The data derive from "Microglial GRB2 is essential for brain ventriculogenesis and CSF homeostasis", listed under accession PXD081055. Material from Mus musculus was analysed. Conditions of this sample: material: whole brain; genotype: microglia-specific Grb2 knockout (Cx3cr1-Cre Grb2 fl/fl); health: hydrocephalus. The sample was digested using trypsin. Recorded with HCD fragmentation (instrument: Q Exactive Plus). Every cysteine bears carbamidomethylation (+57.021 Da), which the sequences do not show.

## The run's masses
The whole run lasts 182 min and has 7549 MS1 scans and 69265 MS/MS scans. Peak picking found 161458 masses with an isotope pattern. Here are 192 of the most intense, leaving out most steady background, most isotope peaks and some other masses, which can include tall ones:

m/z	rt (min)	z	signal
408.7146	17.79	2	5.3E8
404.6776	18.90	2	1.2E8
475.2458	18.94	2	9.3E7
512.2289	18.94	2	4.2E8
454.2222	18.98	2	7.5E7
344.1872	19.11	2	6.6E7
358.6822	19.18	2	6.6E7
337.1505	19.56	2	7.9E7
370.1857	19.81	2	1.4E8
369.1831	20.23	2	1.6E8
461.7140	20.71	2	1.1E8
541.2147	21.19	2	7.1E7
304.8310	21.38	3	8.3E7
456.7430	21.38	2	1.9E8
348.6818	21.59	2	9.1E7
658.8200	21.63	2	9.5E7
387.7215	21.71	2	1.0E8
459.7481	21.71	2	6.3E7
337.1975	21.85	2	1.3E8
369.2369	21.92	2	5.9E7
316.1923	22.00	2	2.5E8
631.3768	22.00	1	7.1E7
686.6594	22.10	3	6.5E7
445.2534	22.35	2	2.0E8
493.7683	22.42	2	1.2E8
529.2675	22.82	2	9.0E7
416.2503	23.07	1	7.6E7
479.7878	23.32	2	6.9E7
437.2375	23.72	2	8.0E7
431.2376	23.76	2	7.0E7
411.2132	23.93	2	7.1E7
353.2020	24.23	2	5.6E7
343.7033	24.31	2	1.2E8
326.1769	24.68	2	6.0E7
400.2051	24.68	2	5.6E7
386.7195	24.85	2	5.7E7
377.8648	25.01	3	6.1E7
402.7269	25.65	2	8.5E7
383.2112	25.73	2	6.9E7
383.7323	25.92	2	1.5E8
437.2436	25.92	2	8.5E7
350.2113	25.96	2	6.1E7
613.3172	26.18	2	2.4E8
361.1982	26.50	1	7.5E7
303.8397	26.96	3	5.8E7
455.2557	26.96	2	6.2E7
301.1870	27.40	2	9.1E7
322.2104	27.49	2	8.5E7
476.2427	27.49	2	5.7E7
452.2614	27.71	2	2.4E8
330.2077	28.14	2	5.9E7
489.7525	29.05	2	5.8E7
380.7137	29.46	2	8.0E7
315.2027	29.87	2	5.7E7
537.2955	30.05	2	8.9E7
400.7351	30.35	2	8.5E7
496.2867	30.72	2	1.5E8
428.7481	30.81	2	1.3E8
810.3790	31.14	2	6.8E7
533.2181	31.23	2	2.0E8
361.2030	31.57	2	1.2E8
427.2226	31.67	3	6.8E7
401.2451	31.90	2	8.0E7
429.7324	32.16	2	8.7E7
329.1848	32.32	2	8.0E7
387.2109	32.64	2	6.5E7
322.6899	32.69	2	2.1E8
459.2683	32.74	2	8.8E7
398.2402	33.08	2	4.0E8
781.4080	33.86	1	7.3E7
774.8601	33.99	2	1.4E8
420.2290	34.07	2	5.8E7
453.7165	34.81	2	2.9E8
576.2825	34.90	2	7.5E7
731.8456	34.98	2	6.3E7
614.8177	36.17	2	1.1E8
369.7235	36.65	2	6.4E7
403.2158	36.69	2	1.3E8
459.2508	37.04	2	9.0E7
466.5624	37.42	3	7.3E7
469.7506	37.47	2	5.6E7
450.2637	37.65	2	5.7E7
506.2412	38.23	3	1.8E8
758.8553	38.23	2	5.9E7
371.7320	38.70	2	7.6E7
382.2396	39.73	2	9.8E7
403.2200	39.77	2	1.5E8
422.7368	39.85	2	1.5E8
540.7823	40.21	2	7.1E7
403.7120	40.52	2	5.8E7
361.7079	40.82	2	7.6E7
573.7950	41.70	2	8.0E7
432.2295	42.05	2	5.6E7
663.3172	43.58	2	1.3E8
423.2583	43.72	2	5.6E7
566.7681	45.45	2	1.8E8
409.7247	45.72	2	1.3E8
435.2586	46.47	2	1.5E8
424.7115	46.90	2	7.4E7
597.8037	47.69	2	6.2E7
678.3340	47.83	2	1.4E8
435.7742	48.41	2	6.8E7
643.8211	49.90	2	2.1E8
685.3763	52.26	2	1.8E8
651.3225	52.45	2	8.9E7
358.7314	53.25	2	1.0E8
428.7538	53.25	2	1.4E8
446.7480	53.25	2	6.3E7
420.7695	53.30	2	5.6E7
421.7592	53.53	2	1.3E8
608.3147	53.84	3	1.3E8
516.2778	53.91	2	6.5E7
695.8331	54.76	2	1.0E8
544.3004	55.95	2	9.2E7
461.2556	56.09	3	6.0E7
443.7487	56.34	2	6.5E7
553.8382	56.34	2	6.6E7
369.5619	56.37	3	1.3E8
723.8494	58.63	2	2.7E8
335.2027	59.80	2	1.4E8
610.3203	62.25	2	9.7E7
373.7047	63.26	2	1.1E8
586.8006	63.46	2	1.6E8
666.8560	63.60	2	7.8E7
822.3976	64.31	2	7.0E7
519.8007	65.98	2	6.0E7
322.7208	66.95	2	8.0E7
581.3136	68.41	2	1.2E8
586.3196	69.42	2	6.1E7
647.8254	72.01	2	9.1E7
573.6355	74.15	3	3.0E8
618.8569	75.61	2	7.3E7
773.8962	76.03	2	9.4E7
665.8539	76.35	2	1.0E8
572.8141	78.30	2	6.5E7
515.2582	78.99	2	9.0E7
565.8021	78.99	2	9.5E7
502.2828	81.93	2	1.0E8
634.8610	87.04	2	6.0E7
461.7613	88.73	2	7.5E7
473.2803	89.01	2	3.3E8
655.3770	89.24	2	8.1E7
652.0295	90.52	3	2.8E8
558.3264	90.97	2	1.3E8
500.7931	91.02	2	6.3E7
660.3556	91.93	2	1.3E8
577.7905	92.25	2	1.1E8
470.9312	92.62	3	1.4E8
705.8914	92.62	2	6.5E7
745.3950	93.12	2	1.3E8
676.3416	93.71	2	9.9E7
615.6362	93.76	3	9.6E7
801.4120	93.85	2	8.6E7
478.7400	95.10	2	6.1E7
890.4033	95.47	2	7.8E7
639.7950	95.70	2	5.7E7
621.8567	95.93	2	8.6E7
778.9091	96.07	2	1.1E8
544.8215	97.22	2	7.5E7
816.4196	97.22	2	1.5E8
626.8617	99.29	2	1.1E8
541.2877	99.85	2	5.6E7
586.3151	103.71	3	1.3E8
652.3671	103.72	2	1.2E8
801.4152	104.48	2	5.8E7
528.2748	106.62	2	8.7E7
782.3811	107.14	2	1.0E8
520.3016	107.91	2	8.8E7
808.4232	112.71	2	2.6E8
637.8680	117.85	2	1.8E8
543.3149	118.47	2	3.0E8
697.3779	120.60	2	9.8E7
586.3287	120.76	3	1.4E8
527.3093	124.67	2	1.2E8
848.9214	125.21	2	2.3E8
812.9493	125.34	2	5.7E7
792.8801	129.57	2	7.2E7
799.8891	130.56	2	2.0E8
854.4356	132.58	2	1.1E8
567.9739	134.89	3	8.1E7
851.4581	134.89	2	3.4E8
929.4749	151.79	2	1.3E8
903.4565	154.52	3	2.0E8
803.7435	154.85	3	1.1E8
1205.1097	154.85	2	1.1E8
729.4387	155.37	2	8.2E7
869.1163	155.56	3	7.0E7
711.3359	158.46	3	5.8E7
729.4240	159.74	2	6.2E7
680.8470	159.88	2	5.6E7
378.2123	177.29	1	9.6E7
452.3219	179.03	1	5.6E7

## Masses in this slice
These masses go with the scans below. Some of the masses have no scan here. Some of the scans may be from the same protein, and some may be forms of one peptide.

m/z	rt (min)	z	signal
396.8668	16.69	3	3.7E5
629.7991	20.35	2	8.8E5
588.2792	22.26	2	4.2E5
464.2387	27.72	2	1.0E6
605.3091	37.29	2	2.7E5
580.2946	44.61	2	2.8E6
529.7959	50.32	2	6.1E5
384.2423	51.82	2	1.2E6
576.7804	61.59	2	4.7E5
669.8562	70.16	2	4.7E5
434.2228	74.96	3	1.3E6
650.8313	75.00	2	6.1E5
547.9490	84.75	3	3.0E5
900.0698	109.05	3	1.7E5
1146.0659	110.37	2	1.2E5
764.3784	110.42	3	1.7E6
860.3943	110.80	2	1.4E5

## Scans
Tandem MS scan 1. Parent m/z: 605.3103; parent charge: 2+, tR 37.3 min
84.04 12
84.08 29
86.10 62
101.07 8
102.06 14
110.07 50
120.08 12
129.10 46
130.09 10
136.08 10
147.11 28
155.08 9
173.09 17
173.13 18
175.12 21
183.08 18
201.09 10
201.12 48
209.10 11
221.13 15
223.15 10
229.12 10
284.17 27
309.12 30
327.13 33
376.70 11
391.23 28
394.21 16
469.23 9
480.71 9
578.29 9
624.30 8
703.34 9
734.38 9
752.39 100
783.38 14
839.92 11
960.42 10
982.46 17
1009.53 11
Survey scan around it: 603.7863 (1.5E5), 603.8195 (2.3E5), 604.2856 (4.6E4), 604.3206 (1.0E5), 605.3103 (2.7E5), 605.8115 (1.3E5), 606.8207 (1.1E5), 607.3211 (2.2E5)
Best hit: EAGSIPEELHK
Probability correct: 0.90
Peak labels:
mz,ion
84.04,imm E-H2O
84.08,imm K-NH3
86.10,imm L/I
102.06,a_1
110.07,imm H
129.10,y_1-H2O
130.09,y_1-NH3
147.11,y_1
173.09,a_2
173.13,SI-CO internal
183.08,b_2-H2O
201.09,b_2
201.12,SI internal
284.17,y_2
327.13,b_4-H2O
376.70,y_6^2
469.23,IPEE internal
734.38,y_6-H2O
752.39,y_6
1009.53,y_9

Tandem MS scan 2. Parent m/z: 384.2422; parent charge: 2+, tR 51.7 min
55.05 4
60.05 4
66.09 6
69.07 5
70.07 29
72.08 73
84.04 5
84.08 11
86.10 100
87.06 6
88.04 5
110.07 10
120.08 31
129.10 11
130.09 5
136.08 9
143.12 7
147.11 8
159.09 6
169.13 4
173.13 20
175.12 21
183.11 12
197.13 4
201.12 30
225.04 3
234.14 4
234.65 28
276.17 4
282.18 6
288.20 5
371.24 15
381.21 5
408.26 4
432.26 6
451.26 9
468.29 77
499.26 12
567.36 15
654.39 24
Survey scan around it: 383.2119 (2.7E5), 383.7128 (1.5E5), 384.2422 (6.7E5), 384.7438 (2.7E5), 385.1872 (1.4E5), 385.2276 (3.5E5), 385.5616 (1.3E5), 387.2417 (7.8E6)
Best hit: ISVPPVR
Probability correct: 0.99
Peak labels:
mz,ion
60.05,imm S
70.07,imm P
72.08,imm V
86.10,imm L/I
169.13,VP-CO internal
173.13,a_2
175.12,y_1
183.11,b_2-H2O
197.13,VP internal
201.12,b_2
234.65,y_4^2
282.18,b_3-H2O
371.24,y_3
381.21,SVPP internal
451.26,y_4-NH3
468.29,y_4
567.36,y_5
654.39,y_6

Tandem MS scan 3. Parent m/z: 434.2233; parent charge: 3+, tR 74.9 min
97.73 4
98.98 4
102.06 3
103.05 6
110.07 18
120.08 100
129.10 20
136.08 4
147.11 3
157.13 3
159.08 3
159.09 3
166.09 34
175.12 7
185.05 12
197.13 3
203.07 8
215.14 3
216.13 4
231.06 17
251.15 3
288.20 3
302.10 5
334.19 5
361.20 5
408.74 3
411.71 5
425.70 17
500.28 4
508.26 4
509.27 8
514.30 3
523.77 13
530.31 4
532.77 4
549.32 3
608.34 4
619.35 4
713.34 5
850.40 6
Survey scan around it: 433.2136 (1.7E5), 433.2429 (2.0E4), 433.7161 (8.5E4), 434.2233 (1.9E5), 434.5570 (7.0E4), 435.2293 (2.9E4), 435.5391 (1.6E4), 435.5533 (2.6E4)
Best hit: DDASKPVHLTAF
Probability correct: 0.99
Peak labels:
mz,ion
110.07,imm H
120.08,imm F
159.08,AS internal
166.09,y_1
197.13,PV internal
203.07,a_2
215.14,LT internal
216.13,SK internal
231.06,b_2
251.15,HL internal
302.10,b_3
334.19,PVH internal
425.70,b_8^2
500.28,y_9^2
523.77,b_10-H2O^2
532.77,b_10^2
619.35,PVHLTA internal
713.34,b_7
850.40,b_8

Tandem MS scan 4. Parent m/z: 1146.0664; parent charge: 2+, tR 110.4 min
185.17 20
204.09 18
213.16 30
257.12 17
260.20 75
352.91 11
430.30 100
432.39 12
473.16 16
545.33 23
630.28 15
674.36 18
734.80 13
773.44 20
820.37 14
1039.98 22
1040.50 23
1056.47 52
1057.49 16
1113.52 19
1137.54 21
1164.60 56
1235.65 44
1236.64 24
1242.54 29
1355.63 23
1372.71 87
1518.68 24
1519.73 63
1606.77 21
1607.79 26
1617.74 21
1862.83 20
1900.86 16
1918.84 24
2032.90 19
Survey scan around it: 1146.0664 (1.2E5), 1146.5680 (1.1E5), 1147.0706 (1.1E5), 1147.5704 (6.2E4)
Best hit: IVNDDQSFHADLYVEDGLIK
Probability correct: 0.99
Peak labels:
mz,ion
185.17,a_2
213.16,b_2
260.20,y_2
430.30,y_4
473.16,NDDQ internal
545.33,y_5
674.36,y_6
773.44,y_7
1039.98,y_18^2
1056.47,b_9
1137.54,parent-NH3^2
1164.60,y_10
1235.65,y_11
1242.54,b_11
1355.63,b_12
1372.71,y_12
1518.68,b_13
1617.74,b_14
1900.86,b_17-H2O
1918.84,b_17

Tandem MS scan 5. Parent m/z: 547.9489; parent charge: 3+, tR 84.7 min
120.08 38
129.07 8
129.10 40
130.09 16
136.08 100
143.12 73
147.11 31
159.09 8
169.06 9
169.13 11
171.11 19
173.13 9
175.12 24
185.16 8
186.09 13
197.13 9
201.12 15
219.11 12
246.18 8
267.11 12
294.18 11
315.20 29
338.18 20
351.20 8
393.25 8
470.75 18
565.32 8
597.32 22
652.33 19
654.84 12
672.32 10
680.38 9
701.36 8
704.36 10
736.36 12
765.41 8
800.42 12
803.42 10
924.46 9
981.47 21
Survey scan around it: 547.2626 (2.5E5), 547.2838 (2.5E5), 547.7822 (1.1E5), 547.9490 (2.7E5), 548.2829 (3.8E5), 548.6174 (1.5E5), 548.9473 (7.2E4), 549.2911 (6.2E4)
Best hit: GLYDGPVHEVM[+15.9949]LPAK
Probability correct: 0.98
Peak labels:
mz,ion
129.10,y_1-H2O
130.09,y_1-NH3
136.08,imm Y
143.12,a_2
147.11,y_1
169.13,PV-CO internal
171.11,b_2
197.13,PV internal
201.12,y_2-NH3
315.20,y_3
470.75,y_8^2
565.32,y_11-CH4SO^2
597.32,y_11^2
654.84,y_12^2
704.36,y_13-CH4SO^2
736.36,y_13^2
803.42,y_7

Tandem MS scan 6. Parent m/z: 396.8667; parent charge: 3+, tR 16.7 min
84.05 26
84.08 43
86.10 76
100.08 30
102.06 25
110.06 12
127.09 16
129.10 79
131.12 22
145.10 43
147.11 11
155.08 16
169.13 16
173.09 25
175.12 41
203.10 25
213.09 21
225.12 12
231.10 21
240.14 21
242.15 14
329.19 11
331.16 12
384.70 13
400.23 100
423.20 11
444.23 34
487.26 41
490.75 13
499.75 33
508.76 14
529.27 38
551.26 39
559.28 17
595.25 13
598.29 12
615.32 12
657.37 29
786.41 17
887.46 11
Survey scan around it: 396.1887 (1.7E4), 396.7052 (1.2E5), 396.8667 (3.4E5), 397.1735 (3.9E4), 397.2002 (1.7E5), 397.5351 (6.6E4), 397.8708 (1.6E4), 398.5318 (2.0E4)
Best hit: ATETEKEPQR
Probability correct: 0.99
Peak labels:
mz,ion
84.05,imm E-H2O
84.08,imm K-NH3
102.06,imm E
145.10,a_2
155.08,b_2-H2O
173.09,b_2
175.12,y_1
203.10,TE-CO internal
213.09,TE-H2O internal
231.10,TE internal
329.19,y_5^2
384.70,y_6-H2O^2
400.23,y_3
444.23,y_7^2
499.75,y_8-H2O^2
508.76,y_8^2
529.27,y_4
559.28,y_9^2
657.37,y_5
786.41,y_6
887.46,y_7

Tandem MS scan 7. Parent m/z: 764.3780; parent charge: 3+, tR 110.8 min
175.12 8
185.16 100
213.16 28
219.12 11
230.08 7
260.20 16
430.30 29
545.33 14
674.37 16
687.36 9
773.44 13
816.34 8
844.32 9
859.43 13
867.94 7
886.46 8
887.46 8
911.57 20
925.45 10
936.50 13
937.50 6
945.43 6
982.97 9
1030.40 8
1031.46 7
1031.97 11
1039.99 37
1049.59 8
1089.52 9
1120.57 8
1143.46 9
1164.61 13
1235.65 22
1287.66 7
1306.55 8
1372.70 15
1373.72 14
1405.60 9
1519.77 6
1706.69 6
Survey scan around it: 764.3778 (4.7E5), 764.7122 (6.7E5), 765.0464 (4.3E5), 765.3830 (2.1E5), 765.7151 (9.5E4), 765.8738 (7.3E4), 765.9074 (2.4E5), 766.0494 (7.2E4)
Same neutral mass as scan 4, at another charge and at about the same time. The peaks in common include scan 4's y_4, y_5, y_6, y_7, y_10, y_11, y_12 and y_18^2.
Best hit: IVNDDQSFHADLYVEDGLIK
Probability correct: 0.99
Peak labels:
mz,ion
185.16,a_2
213.16,b_2
230.08,ND internal
260.20,y_2
430.30,y_4
545.33,y_5
674.37,y_6
773.44,y_7
859.43,y_15-NH3^2
867.94,y_15^2
925.45,y_16^2
936.50,y_8
982.97,y_17^2
1039.99,y_18^2
1049.59,y_9
1089.52,y_19^2
1164.61,y_10
1235.65,y_11
1372.70,y_12
1519.77,y_13

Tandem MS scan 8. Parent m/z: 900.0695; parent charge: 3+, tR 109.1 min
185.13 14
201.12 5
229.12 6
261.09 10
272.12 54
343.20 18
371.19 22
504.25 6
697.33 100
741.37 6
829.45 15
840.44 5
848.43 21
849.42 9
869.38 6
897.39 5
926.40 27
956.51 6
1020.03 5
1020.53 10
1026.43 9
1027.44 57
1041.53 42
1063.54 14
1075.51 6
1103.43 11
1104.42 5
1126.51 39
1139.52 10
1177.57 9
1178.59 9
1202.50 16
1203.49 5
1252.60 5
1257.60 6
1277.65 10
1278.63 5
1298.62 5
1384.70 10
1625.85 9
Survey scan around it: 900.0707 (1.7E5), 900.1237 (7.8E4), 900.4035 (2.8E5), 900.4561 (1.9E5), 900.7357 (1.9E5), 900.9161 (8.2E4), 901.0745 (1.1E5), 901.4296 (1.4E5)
Best hit: AAEVPSSVVEDCDNVVTGGDPFYDR
Probability correct: 0.90
Peak labels:
mz,ion
201.12,VT internal
229.12,EV internal
272.12,b_3
343.20,a_4
371.19,b_4
697.33,y_5
741.37,b_8
840.44,b_9
869.38,y_7
926.40,y_8
1027.44,y_9
1126.51,y_10

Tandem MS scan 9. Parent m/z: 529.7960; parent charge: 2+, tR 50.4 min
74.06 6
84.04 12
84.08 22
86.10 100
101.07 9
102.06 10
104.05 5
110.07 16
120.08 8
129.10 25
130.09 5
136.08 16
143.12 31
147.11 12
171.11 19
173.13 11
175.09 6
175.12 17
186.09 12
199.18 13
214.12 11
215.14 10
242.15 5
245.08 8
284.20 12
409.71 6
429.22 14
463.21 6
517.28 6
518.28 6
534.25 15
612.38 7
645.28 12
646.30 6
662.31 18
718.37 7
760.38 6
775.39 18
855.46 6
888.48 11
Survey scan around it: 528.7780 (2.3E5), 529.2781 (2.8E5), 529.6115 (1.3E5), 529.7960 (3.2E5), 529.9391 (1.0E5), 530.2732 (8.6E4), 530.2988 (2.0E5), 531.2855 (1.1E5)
Best hit: GILLQANSDK
Probability correct: 0.99
Peak labels:
mz,ion
84.04,imm Q-NH3
84.08,imm K-NH3
86.10,imm L/I
101.07,imm Q
129.10,y_1-H2O
130.09,y_1-NH3
143.12,a_2
147.11,y_1
171.11,b_2
186.09,AN internal
242.15,LQ internal
284.20,b_3
463.21,y_4
534.25,y_5
645.28,y_6-NH3
662.31,y_6
775.39,y_7
888.48,y_8

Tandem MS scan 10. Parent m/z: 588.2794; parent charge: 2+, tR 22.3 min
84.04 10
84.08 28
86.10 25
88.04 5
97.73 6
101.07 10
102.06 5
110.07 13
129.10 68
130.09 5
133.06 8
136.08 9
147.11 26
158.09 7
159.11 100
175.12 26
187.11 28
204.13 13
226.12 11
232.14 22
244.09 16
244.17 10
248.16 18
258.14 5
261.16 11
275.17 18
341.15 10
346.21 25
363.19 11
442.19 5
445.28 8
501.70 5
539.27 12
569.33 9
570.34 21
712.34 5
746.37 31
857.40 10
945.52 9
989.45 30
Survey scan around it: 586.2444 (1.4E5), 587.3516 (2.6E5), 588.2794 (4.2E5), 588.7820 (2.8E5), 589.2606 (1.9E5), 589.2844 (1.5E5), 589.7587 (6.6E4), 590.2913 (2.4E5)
Best hit: SVDQGEDVAAGK
Probability correct: 0.99
Peak labels:
mz,ion
84.04,imm E-H2O
84.08,imm K-NH3
88.04,imm D
101.07,imm Q
102.06,imm E
129.10,y_1-H2O
130.09,y_1-NH3
147.11,y_1
159.11,a_2
187.11,b_2
204.13,y_2
244.09,DQ internal
258.14,y_3-NH3
275.17,y_3
346.21,y_4
445.28,y_5
746.37,y_8
857.40,y_9-NH3
989.45,y_10

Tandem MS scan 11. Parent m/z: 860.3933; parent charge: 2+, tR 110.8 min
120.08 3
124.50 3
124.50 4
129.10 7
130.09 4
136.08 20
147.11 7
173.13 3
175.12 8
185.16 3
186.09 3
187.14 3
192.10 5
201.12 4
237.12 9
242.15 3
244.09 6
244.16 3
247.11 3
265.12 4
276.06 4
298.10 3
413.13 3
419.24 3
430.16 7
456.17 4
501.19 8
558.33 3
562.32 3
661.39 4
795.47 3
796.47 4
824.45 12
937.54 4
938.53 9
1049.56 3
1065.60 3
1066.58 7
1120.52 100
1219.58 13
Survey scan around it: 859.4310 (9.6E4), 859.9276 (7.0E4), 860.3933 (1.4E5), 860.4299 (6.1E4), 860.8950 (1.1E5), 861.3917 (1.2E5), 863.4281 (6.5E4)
Best hit: ANEDAVPLCMAEFPR
Probability correct: 0.90
Peak labels:
mz,ion
120.08,imm F
175.12,y_1
186.09,b_2
244.09,NE internal
298.10,b_3-NH3
413.13,b_4-NH3
419.24,y_3
430.16,b_4
501.19,b_5
1120.52,y_9
Further peaks fit a co-eluting peptide: YTDCLQLYVNSTLK [z=2] - y_1 147.11, b_2 265.12, y_5 562.32, y_6 661.39, y_7 824.45, y_8 937.54

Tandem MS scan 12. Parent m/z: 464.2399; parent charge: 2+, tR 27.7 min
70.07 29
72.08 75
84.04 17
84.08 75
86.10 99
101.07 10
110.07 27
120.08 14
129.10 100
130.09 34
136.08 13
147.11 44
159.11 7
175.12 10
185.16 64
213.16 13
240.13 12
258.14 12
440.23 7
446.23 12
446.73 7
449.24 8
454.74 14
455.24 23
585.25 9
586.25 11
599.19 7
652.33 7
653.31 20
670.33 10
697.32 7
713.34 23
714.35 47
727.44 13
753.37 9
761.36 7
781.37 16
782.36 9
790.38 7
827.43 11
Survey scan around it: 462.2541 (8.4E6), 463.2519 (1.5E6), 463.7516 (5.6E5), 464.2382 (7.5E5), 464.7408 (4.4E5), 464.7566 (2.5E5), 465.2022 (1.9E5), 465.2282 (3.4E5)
Best hit: no peptide assigned

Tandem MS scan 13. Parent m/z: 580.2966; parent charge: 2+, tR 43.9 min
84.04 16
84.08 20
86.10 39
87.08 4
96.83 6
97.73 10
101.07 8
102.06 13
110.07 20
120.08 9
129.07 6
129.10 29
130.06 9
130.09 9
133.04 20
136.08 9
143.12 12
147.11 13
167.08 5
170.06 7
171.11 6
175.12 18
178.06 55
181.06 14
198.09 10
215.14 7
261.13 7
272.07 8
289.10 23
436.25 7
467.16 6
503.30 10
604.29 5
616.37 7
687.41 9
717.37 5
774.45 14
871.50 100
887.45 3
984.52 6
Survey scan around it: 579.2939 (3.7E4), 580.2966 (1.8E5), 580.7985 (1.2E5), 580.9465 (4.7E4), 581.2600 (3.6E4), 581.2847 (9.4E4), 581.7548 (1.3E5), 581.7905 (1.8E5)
Best hit: CQPSAITLNR
Probability correct: 0.99
Peak labels:
mz,ion
84.04,imm Q-NH3
86.10,imm L/I
101.07,imm Q
133.04,a_1
175.12,y_1
215.14,IT internal
272.07,b_2-NH3
289.10,b_2
436.25,y_8^2
503.30,y_4
616.37,y_5
687.41,y_6
774.45,y_7
871.50,y_8

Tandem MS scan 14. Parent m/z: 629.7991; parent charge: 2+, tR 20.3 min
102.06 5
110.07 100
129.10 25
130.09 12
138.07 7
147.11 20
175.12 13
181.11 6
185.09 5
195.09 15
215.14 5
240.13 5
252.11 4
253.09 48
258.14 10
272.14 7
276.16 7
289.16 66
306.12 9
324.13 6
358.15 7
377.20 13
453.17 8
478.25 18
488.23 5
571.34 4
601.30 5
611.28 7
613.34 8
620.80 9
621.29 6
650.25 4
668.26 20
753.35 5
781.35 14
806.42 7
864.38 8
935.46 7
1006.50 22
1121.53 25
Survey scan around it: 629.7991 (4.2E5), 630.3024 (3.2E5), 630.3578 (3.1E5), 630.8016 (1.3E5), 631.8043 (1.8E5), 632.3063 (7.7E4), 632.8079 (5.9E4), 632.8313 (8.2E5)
Best hit: HDAETNITTEK
Probability correct: 0.99
Peak labels:
mz,ion
102.06,imm E
110.07,imm H
129.10,y_1-H2O
130.09,y_1-NH3
147.11,y_1
215.14,IT internal
253.09,b_2
258.14,y_2-H2O
276.16,y_2
306.12,b_3-H2O
324.13,b_3
377.20,y_3
453.17,b_4
478.25,y_4
620.80,parent-H2O^2
621.29,parent-NH3^2
650.25,b_6-H2O
668.26,b_6
753.35,a_7
781.35,b_7
806.42,y_7
864.38,b_8-H2O
935.46,y_8
1006.50,y_9
1121.53,y_10

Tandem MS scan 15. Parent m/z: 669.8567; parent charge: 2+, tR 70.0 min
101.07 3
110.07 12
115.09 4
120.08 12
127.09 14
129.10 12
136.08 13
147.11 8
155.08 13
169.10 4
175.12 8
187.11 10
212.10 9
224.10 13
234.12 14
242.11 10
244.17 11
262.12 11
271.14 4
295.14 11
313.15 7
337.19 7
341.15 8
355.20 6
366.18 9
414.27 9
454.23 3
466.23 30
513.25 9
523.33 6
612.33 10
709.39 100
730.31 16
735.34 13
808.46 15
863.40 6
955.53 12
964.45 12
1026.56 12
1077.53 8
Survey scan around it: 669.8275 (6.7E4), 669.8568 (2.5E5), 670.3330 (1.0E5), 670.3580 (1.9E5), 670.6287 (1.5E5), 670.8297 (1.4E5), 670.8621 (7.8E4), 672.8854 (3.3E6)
Best hit: GPSAAFVPPAAEPK
Probability correct: 0.99
Peak labels:
mz,ion
120.08,imm F
127.09,a_2
129.10,y_1-H2O
147.11,y_1
155.08,b_2
169.10,PA internal
224.10,b_3-H2O
242.11,b_3
244.17,y_2
295.14,b_4-H2O
313.15,b_4
337.19,PPAA internal
355.20,y_7^2
366.18,b_5-H2O
466.23,PPAAE internal
513.25,b_6-H2O
612.33,y_6
709.39,y_7
808.46,y_8
955.53,y_9
1026.56,y_10
1077.53,b_12-H2O

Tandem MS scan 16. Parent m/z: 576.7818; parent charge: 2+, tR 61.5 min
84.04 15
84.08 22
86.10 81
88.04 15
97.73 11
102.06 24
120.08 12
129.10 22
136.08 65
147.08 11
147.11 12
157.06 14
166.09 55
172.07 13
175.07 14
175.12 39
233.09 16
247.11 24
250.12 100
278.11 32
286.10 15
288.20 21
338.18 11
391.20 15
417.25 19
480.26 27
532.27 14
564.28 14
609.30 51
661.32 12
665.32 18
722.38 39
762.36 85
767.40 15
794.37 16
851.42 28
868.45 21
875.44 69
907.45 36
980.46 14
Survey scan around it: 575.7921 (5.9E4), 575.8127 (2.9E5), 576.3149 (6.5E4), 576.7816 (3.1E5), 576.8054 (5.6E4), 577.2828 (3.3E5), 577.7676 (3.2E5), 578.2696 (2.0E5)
Best hit: NYITEDELR
Probability correct: 0.99
Peak labels:
mz,ion
84.04,imm E-H2O
86.10,imm L/I
88.04,imm D
102.06,imm E
136.08,imm Y
175.12,y_1
250.12,a_2
278.11,b_2
288.20,y_2
391.20,b_3
417.25,y_3
532.27,y_4
661.32,y_5
762.36,y_6
875.44,y_7
Further peaks fit a co-eluting peptide: SSEEIESAFR [z=2] - b_2 175.07, y_4 480.26, y_5 609.30, y_6 722.38, y_7 851.42, y_8 980.46

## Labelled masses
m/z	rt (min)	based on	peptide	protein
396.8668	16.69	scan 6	ATETEKEPQR	Kif1a
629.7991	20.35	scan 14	HDAETNITTEK	Kif1a
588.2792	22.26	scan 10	SVDQGEDVAAGK	Pdzd8
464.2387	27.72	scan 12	not assigned	-
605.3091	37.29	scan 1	EAGSIPEELHK	Fto
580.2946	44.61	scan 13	CQPSAITLNR	Nploc4
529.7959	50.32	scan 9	GILLQANSDK	Kif1a
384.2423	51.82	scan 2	ISVPPVR	Dpysl4
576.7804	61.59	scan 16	NYITEDELR	Actn1
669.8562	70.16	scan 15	GPSAAFVPPAAEPK	Src
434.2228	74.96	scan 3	DDASKPVHLTAF	Rpl3
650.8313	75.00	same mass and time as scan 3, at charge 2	DDASKPVHLTAF	Rpl3
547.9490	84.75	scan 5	GLYDGPVHEVM[+15.9949]LPAK	Dpysl4
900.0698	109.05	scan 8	AAEVPSSVVEDCDNVVTGGDPFYDR	Kif1a
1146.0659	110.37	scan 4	IVNDDQSFHADLYVEDGLIK	Dpysl4
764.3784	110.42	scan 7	IVNDDQSFHADLYVEDGLIK	Dpysl4
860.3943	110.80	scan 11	ANEDAVPLCMAEFPR	Fto

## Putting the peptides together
- Scans 1 and 11: 2 peptides of Alpha-ketoglutarate-dependent dioxygenase FTO (Fto, Q8BGW1). These scans cover residues 53-63 and 163-177 of its 502 residues.
- Scans 2, 4, 5 and 7: 3 peptides of Dihydropyrimidinase-related protein 4 (Dpysl4, O35098). These scans cover residues 24-43, 497-511 and 526-532 of its 572 residues.
- Scans 6, 8, 9 and 14: 4 peptides of Kinesin-like protein KIF1A (Kif1a, P33173). These scans cover residues 230-240, 819-843, 1557-1566 and 1655-1664 of its 1695 residues.